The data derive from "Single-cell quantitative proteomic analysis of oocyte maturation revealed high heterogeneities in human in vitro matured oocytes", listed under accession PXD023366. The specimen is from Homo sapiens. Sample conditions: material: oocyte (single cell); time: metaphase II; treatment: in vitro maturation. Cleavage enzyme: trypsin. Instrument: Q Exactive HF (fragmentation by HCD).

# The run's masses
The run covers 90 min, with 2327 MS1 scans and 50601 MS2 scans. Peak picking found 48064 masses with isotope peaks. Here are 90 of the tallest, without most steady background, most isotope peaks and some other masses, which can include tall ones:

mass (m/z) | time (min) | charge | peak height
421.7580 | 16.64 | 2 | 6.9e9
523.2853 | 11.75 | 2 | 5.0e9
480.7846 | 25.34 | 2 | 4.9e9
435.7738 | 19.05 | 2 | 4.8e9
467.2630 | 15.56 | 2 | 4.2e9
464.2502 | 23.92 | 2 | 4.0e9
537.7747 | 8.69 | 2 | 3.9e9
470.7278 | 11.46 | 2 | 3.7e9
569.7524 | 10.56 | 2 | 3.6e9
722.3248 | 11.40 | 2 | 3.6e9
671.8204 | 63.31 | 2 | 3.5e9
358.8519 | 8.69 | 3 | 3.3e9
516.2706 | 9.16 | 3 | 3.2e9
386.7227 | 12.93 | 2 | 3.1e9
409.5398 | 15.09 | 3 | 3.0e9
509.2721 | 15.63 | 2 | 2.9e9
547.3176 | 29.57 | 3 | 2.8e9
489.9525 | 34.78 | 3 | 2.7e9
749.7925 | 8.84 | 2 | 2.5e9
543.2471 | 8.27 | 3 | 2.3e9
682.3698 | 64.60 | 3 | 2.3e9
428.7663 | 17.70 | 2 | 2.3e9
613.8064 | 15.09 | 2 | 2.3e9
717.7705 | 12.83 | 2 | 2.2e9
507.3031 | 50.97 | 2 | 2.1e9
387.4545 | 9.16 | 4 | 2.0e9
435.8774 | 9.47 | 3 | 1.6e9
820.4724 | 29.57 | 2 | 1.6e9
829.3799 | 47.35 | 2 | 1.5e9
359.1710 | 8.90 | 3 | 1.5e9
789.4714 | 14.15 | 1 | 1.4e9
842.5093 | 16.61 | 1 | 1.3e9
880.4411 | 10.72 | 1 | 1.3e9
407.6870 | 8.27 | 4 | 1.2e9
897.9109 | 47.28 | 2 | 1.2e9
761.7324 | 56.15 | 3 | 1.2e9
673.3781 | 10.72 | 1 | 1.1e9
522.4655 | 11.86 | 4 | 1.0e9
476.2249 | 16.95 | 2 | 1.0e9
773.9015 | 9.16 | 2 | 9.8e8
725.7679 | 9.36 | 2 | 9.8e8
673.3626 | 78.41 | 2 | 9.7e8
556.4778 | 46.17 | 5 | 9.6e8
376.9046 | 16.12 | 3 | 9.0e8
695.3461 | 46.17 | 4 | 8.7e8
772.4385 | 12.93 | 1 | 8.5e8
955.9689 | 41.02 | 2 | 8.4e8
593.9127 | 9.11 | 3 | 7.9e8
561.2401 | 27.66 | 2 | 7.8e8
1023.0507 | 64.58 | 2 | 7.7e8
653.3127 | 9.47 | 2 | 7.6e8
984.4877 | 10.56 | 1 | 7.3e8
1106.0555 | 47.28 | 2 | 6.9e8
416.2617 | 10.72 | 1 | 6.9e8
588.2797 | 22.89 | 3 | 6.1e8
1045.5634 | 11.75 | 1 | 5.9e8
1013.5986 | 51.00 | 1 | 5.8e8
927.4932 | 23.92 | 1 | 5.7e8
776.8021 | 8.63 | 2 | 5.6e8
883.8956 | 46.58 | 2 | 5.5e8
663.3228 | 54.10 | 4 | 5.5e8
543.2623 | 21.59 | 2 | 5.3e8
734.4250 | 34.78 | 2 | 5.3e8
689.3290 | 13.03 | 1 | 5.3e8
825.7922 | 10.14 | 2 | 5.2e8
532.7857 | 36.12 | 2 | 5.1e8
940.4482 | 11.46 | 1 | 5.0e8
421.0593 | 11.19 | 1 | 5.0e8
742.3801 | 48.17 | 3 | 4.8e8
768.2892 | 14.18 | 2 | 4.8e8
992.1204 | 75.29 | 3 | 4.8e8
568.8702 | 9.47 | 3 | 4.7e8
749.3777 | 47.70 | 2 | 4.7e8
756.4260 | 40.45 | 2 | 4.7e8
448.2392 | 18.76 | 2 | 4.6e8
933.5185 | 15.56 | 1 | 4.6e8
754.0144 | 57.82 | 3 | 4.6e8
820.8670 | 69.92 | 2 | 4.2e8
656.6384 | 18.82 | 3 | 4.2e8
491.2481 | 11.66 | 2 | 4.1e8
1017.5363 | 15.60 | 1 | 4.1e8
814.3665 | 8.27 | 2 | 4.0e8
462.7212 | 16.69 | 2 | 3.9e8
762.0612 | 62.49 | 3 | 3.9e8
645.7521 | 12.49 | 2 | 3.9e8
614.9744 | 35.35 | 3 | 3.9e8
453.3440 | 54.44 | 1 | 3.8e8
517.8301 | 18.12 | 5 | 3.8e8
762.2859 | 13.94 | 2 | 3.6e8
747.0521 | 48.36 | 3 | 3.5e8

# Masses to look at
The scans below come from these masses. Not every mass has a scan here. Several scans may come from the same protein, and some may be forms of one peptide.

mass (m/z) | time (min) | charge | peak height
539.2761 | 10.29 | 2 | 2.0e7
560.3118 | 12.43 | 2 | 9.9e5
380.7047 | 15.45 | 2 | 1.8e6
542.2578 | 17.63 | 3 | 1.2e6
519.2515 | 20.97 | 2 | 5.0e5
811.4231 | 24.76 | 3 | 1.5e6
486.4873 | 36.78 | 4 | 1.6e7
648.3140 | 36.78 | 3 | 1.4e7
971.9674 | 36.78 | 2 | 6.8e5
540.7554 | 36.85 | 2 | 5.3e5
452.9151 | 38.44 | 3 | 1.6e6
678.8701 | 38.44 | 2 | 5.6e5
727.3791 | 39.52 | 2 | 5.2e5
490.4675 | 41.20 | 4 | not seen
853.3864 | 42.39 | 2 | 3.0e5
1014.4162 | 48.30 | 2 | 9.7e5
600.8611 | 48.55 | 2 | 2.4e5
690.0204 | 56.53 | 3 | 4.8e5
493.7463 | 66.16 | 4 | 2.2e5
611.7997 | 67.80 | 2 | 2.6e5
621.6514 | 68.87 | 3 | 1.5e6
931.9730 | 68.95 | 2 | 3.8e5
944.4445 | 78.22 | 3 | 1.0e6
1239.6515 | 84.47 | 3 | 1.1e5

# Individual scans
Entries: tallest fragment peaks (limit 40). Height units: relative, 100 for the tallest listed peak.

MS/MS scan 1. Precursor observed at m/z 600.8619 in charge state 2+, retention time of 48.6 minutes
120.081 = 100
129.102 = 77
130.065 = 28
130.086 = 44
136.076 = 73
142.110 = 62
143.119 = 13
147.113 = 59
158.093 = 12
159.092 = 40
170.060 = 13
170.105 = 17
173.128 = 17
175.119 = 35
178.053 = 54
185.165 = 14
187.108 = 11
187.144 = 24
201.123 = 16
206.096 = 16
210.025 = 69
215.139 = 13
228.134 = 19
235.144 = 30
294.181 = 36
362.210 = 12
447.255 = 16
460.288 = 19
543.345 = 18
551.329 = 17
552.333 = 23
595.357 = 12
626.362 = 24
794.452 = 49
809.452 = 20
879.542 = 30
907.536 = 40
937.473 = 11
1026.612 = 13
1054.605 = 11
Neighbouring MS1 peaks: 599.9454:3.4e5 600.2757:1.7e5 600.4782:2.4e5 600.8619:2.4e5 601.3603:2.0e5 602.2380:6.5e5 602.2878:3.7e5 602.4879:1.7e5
Fragment ions: 120.081 [F immonium], 129.102 [y1-18], 130.086 [y1-17], 147.113 [y1], 294.181 [y2], 362.210 [b7^2], 543.345 [y10^2], 626.362 [b6], 794.452 [b8], 879.542 [a9], 907.536 [b9], 1026.612 [a10], 1054.605 [b10]
Match: DRAGLLPALFK [99%]

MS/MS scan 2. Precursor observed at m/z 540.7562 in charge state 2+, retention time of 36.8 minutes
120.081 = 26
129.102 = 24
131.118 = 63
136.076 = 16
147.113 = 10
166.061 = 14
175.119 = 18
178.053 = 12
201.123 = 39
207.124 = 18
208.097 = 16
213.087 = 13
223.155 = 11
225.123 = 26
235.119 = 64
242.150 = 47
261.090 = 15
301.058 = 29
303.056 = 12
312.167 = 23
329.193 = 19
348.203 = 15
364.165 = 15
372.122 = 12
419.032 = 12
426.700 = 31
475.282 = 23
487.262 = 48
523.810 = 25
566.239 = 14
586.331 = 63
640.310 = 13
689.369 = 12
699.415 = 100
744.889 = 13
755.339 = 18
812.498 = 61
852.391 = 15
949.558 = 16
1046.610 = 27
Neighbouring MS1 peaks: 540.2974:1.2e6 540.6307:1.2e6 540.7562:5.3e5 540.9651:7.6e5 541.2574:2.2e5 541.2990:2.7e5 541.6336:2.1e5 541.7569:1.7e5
Fragment ions: 129.102 [y1-18], 136.076 [Y immonium], 147.113 [y1], 201.123 [a2], 364.165 [y3], 426.700 [y7^2], 640.310 [y5], 755.339 [y6], 852.391 [y7]
Match: DIPDYLC(+57.02)GK [90%]
Likely co-fragmented peptide: LQMEAPHIIVGTPGR, charge 3, m/z 540.30; its peaks: 175.119 [y1], 242.150 [b2], 329.193 [y3], 487.262 [y5], 586.331 [y6], 699.415 [y7], 812.498 [y8], 949.558 [y9], 1046.610 [y10]

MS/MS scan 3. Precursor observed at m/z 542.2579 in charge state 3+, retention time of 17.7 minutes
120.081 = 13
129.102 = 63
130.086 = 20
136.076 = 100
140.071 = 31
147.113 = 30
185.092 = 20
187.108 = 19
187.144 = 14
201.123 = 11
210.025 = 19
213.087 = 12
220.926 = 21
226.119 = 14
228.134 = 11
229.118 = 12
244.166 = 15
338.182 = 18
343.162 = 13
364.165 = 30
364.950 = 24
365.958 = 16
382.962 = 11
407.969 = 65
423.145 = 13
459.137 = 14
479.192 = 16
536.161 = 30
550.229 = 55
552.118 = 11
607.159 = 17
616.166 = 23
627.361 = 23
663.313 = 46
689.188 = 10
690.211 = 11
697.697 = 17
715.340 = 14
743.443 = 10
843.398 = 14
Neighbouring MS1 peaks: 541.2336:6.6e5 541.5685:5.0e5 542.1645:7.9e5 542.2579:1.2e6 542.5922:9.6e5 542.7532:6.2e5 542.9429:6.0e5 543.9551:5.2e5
Fragment ions: 129.102 [y1-18], 130.086 [y1-17], 147.113 [y1], 187.108 [y2-17], 226.119 [b2-18], 364.165 [y3], 479.192 [y4], 550.229 [y5], 663.313 [y6]
Match: DKPLKDVIIADC(+57.02)GK, carrying an iron(III) ion in place of three protons (+52.911 Da) at an undetermined site [40%]

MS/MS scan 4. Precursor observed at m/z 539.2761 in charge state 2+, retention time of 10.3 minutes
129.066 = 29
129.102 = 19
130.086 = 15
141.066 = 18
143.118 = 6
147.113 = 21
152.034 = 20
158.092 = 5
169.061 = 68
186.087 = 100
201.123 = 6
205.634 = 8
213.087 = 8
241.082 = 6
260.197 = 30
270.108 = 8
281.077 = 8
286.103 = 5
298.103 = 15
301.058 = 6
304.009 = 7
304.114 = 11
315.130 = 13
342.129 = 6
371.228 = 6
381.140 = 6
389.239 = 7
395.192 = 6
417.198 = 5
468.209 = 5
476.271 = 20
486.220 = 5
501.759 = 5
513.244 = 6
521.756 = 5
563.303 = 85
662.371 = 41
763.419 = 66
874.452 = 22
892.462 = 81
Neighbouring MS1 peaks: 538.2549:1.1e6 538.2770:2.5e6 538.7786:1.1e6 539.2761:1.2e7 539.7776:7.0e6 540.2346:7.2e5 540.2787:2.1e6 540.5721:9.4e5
Fragment ions: 129.102 [y1-18], 130.086 [y1-17], 147.113 [y1], 158.092 [a2], 169.061 [b2-17], 186.087 [b2], 201.123 [int TV], 260.197 [y2], 286.103 [int SSE-18], 298.103 [b3-17], 304.114 [int SSE], 315.130 [b3], 371.228 [y3-18], 389.239 [y3], 417.198 [int ETVS], 476.271 [y4], 501.759 [y9-18^2], 563.303 [y5], 662.371 [y6], 763.419 [y7], 874.452 [y8-18], 892.462 [y8]
Match: GQETVSSELK [99%]

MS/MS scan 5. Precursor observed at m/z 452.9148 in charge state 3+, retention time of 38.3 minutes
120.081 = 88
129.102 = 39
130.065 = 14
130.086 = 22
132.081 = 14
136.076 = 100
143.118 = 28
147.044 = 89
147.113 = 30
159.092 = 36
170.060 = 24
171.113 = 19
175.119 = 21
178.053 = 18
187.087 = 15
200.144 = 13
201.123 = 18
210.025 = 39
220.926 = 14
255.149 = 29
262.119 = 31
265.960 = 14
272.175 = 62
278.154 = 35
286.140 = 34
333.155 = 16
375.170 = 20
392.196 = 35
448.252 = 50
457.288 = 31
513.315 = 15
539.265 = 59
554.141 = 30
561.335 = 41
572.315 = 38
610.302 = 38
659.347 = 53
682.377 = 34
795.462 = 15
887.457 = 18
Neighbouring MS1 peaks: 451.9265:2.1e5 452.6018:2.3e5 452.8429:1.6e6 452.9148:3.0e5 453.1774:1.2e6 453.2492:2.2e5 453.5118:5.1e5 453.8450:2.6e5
Fragment ions: 175.119 [y1], 659.347 [y5], 887.457 [y7]
Match: NKVQDLENQLR [90%]

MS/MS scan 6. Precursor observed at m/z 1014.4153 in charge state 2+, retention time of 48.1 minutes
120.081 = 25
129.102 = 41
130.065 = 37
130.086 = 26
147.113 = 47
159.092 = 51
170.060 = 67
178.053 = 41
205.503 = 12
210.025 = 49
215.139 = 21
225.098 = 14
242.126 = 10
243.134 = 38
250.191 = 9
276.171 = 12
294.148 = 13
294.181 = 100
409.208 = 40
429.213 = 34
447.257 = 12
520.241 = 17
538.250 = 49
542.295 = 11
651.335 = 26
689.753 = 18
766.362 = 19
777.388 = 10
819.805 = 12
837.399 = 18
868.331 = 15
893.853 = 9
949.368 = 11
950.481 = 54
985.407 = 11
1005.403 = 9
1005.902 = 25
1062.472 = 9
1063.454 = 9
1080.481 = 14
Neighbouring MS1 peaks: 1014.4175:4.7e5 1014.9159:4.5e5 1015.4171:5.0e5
Fragment ions: 120.081 [F immonium], 129.102 [y1-18], 130.086 [y1-17], 147.113 [y1], 159.092 [W immonium], 215.139 [a2], 225.098 [int SH], 243.134 [b2], 276.171 [y2-18], 294.181 [y2], 409.208 [y3], 429.213 [b3], 520.241 [y4-18], 538.250 [y4], 542.295 [b4], 651.335 [y5], 766.362 [y6], 837.399 [y7], 1005.403 [precursor-18^2], 1005.902 [precursor-17^2], 1062.472 [y9-18], 1063.454 [y9-17], 1080.481 [y9]
Match: IEWLESHQDADIEDFK and an iron(III) ion in place of three protons (+52.911 Da), position not fixed by the fragments [90%]

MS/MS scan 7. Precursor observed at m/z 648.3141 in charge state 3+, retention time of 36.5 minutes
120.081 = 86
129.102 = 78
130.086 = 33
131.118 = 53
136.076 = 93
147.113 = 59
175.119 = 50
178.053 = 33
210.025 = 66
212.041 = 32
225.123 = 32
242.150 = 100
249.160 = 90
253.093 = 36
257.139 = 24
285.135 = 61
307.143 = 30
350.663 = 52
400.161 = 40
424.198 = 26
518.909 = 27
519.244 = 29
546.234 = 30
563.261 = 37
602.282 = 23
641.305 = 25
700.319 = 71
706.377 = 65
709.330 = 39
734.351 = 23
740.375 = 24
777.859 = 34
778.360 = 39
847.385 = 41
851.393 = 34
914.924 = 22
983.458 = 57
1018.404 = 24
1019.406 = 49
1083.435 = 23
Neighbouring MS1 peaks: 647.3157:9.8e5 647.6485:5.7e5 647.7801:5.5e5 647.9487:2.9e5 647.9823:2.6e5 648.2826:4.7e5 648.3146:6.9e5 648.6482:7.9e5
Fragment ions: 120.081 [F immonium], 129.102 [y1-18], 130.086 [y1-17], 147.113 [y1], 225.123 [b2-17], 242.150 [b2], 253.093 [int HD], 257.139 [int FH-28], 285.135 [int FH], 307.143 [y2], 350.663 [y5^2], 400.161 [int FHD], 424.198 [y6^2], 518.909 [y13^3], 519.244 [y13^3 isotope], 546.234 [y4-17], 563.261 [y4], 602.282 [y10^2], 641.305 [b5], 700.319 [y5], 709.330 [y12^2], 740.375 [b6], 777.859 [y13^2], 778.360 [y13^2 isotope], 847.385 [y6], 851.393 [y14^2], 983.458 [b9]
Match: LQFHDVAGDIFHQQC(+57.02)K [99%]

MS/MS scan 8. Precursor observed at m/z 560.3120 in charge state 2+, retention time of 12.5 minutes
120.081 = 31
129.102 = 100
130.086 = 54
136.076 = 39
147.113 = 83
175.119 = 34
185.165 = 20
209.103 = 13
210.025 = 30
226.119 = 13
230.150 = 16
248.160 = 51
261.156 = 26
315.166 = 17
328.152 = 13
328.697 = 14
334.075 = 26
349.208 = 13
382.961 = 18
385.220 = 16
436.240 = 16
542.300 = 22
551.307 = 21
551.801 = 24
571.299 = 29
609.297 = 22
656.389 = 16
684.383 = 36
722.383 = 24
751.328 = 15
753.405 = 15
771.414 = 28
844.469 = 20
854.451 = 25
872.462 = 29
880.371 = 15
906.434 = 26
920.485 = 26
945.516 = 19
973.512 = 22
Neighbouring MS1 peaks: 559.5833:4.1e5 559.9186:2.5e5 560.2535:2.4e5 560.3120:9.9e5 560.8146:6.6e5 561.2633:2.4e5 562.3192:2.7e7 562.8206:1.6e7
Fragment ions: 129.102 [y1-18], 130.086 [y1-17], 147.113 [y1], 230.150 [y2-18], 248.160 [y2], 349.208 [y3], 385.220 [b3], 436.240 [y4], 551.307 [precursor-18^2], 551.801 [precursor-17^2], 571.299 [b4], 656.389 [a5], 684.383 [b5], 753.405 [b6-18], 771.414 [b6], 844.469 [a7], 854.451 [b7-18], 872.462 [b7], 945.516 [a8], 973.512 [b8]
Match: RVEWLSTTK [99%]

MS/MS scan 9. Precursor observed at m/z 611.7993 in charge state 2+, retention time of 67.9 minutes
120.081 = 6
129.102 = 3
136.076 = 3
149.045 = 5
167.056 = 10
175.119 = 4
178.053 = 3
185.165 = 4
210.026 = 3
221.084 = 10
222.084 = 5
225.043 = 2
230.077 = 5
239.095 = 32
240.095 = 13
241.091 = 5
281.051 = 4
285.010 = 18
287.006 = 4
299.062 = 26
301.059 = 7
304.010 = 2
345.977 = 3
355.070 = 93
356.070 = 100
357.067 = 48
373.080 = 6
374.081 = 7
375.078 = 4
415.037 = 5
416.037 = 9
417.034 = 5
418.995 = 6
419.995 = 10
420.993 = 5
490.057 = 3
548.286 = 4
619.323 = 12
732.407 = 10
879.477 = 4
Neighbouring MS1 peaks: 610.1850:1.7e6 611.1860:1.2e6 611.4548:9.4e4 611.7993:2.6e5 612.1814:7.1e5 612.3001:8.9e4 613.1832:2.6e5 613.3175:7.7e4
Fragment ions: 120.081 [F immonium], 175.119 [y1], 230.077 [b2], 548.286 [y4], 619.323 [y5], 732.407 [y6], 879.477 [y7]
Match: DNNFLAMLER [90%]

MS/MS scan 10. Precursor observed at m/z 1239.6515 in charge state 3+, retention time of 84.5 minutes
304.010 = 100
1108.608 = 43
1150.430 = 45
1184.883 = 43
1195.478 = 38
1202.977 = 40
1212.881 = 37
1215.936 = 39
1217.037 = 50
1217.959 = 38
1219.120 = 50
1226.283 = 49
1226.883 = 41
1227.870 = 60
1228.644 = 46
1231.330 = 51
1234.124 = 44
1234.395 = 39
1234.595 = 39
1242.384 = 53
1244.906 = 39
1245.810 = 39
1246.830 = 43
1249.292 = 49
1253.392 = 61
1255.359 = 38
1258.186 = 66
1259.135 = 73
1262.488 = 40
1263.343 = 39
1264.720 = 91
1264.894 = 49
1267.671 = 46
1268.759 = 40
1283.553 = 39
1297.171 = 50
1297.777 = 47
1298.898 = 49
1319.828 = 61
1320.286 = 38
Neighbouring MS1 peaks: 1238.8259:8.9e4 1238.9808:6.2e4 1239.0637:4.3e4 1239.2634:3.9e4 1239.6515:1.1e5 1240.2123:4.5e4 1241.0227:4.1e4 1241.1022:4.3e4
Fragment ions: no ion series assigned
Match: no reliable match

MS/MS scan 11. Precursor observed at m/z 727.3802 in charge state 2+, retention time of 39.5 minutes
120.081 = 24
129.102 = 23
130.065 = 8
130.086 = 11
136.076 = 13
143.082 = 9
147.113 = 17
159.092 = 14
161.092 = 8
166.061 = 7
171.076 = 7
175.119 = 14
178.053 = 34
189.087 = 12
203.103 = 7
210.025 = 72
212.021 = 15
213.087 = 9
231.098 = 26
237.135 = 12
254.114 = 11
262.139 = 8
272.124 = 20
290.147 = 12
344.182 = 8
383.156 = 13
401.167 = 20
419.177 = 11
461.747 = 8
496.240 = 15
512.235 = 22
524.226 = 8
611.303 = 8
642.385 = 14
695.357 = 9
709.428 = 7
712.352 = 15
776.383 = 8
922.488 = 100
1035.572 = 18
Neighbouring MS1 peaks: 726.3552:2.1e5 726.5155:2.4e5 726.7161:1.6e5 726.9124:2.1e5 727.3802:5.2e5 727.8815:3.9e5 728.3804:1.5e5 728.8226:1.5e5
Fragment ions: 129.102 [y1-18], 130.086 [y1-17], 136.076 [Y immonium], 147.113 [y1], 161.092 [a2], 171.076 [b2-18], 189.087 [b2], 203.103 [int TT], 213.087 [int TE-18], 231.098 [int TE], 262.139 [y2], 272.124 [b3-18], 344.182 [int TEL], 401.167 [b4-18], 419.177 [b4], 461.747 [y8^2], 512.235 [y4], 611.303 [y5], 712.352 [y6], 922.488 [y8], 1035.572 [y9]
Match: STTELPLTVSYDK [90%]

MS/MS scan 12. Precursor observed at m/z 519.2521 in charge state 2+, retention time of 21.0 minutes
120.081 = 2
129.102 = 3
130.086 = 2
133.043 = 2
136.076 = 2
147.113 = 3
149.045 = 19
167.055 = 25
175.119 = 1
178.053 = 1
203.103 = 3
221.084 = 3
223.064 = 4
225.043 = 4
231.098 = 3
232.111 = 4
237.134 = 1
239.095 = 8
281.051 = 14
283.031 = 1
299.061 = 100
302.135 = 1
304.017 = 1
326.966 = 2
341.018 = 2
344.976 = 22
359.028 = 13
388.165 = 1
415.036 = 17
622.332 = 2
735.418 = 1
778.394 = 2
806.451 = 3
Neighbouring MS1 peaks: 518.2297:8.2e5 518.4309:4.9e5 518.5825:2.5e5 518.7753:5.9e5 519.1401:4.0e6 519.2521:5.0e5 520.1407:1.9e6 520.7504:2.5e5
Fragment ions: 129.102 [y1-18], 130.086 [y1-17], 133.043 [a1], 147.113 [y1], 232.111 [a2], 778.394 [y6]
Match: C(+57.02)VC(+57.02)NLMIK [90%]

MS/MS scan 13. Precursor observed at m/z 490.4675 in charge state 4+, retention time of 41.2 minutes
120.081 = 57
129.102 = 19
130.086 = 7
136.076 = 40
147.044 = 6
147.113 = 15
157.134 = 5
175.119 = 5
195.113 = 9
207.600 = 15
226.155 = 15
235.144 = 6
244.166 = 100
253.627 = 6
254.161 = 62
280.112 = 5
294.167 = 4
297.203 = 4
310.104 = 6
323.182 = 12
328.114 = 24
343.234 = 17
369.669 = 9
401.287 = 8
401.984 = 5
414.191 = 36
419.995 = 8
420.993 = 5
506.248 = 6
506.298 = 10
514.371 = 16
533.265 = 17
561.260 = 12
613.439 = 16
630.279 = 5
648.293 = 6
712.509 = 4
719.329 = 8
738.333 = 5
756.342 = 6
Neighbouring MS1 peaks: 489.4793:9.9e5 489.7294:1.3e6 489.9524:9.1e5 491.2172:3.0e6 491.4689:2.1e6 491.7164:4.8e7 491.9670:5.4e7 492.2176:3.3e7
Fragment ions: no ion series assigned
Match: no confident match
Several fragments fit a peptide of similar m/z: RHPDYSVVLLLR, charge 3, m/z 489.95; its peaks: 175.119 [y1], 294.167 [b2], 401.287 [y3], 506.248 [b4], 514.371 [y4], 613.439 [y5], 712.509 [y6], 756.342 [b6]

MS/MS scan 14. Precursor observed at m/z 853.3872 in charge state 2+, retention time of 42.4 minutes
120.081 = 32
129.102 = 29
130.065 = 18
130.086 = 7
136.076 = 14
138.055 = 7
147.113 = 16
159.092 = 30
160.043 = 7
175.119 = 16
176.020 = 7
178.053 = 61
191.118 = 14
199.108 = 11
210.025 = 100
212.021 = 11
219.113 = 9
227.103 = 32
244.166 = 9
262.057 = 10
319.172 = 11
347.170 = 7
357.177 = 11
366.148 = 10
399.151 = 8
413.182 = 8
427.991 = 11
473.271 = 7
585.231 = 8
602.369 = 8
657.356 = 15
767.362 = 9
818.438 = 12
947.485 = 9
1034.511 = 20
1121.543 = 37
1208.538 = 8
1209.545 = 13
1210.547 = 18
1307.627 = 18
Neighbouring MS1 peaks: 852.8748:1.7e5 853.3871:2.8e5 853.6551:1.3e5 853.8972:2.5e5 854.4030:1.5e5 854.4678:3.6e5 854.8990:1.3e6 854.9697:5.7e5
Fragment ions: 159.092 [W immonium], 175.119 [y1], 319.172 [y3], 399.151 [b4], 413.182 [int PEW], 585.231 [b5], 767.362 [y14^2], 818.438 [y8], 947.485 [y9], 1034.511 [y10], 1121.543 [y11], 1307.627 [y12]
Match: GDPEWSSETDALVGSR [99%]

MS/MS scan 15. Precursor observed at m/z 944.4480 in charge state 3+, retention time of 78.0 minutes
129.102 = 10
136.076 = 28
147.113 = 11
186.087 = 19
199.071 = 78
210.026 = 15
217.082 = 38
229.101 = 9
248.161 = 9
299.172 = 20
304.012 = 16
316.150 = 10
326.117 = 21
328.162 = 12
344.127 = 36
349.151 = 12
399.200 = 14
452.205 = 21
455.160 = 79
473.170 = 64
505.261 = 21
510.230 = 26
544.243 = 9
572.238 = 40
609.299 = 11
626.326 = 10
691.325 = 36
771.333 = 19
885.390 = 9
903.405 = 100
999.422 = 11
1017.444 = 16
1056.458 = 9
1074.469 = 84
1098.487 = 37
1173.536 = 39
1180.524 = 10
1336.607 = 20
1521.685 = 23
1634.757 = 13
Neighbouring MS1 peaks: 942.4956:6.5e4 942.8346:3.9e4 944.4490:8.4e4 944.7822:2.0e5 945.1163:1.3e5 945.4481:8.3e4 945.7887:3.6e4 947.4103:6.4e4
Fragment ions: 129.102 [y1-18], 136.076 [Y immonium], 147.113 [y1], 186.087 [int AN], 199.071 [int SE-18], 217.082 [int SE], 229.101 [a2], 248.161 [y2], 299.172 [int VQA], 316.150 [int SEV], 326.117 [b3-18], 328.162 [int NNV], 344.127 [b3], 349.151 [int GQY], 399.200 [int ANNV], 452.205 [y9^2], 455.160 [b4-18], 473.170 [b4], 505.261 [y5], 544.243 [a5], 572.238 [b5], 691.325 [y7], 771.333 [b7], 903.405 [y9], 999.422 [b9], 1017.444 [y10], 1056.458 [y11-18], 1074.469 [y11], 1098.487 [b10], 1173.536 [y12], 1180.524 [b11-17], 1336.607 [y13], 1521.685 [y15], 1634.757 [y16]
Match: C(+39.99)ISEVQANNVVLGQYVGNPDGEGEATK [70%]

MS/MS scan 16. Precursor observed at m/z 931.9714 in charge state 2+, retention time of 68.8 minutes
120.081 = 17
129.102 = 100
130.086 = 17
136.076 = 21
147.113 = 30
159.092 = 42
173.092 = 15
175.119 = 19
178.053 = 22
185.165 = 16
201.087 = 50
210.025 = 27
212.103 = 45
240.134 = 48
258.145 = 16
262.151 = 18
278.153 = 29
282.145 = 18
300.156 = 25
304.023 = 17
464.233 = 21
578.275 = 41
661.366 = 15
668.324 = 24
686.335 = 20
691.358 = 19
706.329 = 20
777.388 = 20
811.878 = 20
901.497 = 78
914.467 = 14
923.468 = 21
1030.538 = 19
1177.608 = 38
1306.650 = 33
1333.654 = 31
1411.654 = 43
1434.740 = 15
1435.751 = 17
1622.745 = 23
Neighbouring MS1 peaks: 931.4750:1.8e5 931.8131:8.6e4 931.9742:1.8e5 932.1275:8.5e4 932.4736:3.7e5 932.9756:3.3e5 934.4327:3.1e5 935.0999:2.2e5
Fragment ions: 120.081 [F immonium], 129.102 [y1-18], 130.086 [y1-17], 147.113 [y1], 159.092 [W immonium], 173.092 [a2], 201.087 [b2], 240.134 [int EK-18], 258.145 [int EK], 278.153 [y2], 282.145 [b3-18], 300.156 [b3], 464.233 [y3], 578.275 [y4], 668.324 [b6-18], 686.335 [b6], 691.358 [y5], 901.497 [y7], 1030.538 [y8], 1177.608 [y9], 1306.650 [y10], 1434.740 [y11], 1435.751 [y11 isotope]
Match: EAVEKEFEPLLNWMK [99%]

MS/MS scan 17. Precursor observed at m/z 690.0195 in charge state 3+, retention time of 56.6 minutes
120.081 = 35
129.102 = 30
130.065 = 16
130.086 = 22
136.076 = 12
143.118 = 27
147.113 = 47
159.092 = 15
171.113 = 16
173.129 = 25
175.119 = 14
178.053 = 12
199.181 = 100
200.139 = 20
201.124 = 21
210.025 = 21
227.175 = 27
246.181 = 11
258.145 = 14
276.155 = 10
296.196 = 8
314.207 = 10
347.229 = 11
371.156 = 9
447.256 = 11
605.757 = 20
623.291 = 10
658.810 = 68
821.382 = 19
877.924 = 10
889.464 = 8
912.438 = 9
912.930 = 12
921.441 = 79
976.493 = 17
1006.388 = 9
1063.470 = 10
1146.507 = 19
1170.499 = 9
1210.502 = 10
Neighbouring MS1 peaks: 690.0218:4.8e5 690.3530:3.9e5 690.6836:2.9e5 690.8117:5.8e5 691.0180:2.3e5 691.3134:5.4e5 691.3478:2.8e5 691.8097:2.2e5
Fragment ions: 129.102 [y1-18], 130.086 [y1-17], 147.113 [y1], 173.129 [int IS-28], 199.181 [a2], 201.124 [int IS], 227.175 [b2], 246.181 [y2], 258.145 [int LSG], 296.196 [b3-18], 314.207 [b3], 347.229 [y3], 821.382 [y15^2], 877.924 [y16^2], 889.464 [y8], 912.438 [y17-18^2], 912.930 [y17-17^2], 921.441 [y17^2], 976.493 [y9]
Match: LISLTDENALSGNEELTVK with a sodium ion in place of a proton (+21.982 Da); the site is not settled [40%]

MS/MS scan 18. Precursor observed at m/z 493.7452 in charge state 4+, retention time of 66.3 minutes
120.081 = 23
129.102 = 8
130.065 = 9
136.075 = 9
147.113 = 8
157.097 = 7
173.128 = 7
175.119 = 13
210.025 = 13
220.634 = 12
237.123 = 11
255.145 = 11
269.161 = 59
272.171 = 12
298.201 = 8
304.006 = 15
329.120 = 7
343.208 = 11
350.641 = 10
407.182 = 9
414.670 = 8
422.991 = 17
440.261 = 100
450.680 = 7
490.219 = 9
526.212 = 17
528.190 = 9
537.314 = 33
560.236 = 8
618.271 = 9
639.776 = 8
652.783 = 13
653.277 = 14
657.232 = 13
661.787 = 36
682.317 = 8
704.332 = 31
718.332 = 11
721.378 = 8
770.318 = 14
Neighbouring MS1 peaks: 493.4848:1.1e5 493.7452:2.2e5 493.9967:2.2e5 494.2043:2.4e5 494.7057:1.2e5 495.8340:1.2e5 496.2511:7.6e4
Fragment ions: 120.081 [F immonium], 175.119 [y1], 220.634 [y4^2], 255.145 [y2-17], 269.161 [y5^2], 272.171 [y2], 343.208 [y3], 440.261 [y4], 526.212 [b9^2], 537.314 [y5], 652.783 [b12-18^2], 653.277 [b12-17^2], 661.787 [b12^2], 718.332 [b13^2]
Match: DNHLLGTFDLTGIPPAPR and a calcium ion in place of two protons (+37.947 Da), position not fixed by the fragments [40%]

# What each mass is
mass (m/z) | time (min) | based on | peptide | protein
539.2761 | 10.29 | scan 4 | GQETVSSELK | GDF9
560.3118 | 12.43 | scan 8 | RVEWLSTTK | PIWIL3
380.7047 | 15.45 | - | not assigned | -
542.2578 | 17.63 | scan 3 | DKPLKDVIIADC(+57.02)GK + an iron(III) ion in place of three protons (+52.911 Da) (site open) (only a guess) | PPIB, if the peptide is right
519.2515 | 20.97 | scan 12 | C(+57.02)VC(+57.02)NLMIK | GDF9
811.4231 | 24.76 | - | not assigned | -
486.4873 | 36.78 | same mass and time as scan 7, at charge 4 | LQFHDVAGDIFHQQC(+57.02)K | G6PD
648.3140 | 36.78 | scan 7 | LQFHDVAGDIFHQQC(+57.02)K | G6PD
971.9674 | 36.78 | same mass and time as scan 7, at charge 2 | LQFHDVAGDIFHQQC(+57.02)K | G6PD
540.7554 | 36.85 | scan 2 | DIPDYLC(+57.02)GK | STUB1
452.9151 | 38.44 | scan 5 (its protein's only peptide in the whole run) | NKVQDLENQLR | GULP1 (rests on one peptide)
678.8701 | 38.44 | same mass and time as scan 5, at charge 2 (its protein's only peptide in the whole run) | NKVQDLENQLR | GULP1 (rests on one peptide)
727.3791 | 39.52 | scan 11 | STTELPLTVSYDK | CLPTM1L
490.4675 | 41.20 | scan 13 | not assigned | -
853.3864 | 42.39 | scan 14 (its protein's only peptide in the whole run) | GDPEWSSETDALVGSR | TMEM179B (rests on one peptide)
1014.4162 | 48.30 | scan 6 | IEWLESHQDADIEDFK and an iron(III) ion in place of three protons (+52.911 Da), position not fixed by the fragments | HSPA5
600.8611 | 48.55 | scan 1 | DRAGLLPALFK | GDF9
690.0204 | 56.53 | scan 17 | LISLTDENALSGNEELTVK with a sodium ion in place of a proton (+21.982 Da) (unlocalised) (only a guess) | HSP90B1, if the peptide is right
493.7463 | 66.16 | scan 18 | DNHLLGTFDLTGIPPAPR + a calcium ion in place of two protons (+37.947 Da) (site open) (only a guess) | HSPA5, if the peptide is right
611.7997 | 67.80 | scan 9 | DNNFLAMLER | METTL21A
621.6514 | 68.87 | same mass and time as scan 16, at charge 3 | EAVEKEFEPLLNWMK | HSP90B1
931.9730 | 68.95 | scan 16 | EAVEKEFEPLLNWMK | HSP90B1
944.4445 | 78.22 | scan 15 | C(+39.99)ISEVQANNVVLGQYVGNPDGEGEATK (uncertain) | G6PD, if the peptide is right
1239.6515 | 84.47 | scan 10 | not assigned | -

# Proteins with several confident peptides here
- Scans 1, 4 and 12: 3 peptides of Growth/differentiation factor 9 (GDF9, O60383). These scans cover residues 57-67, 174-181 and 320-329 of its 454 residues.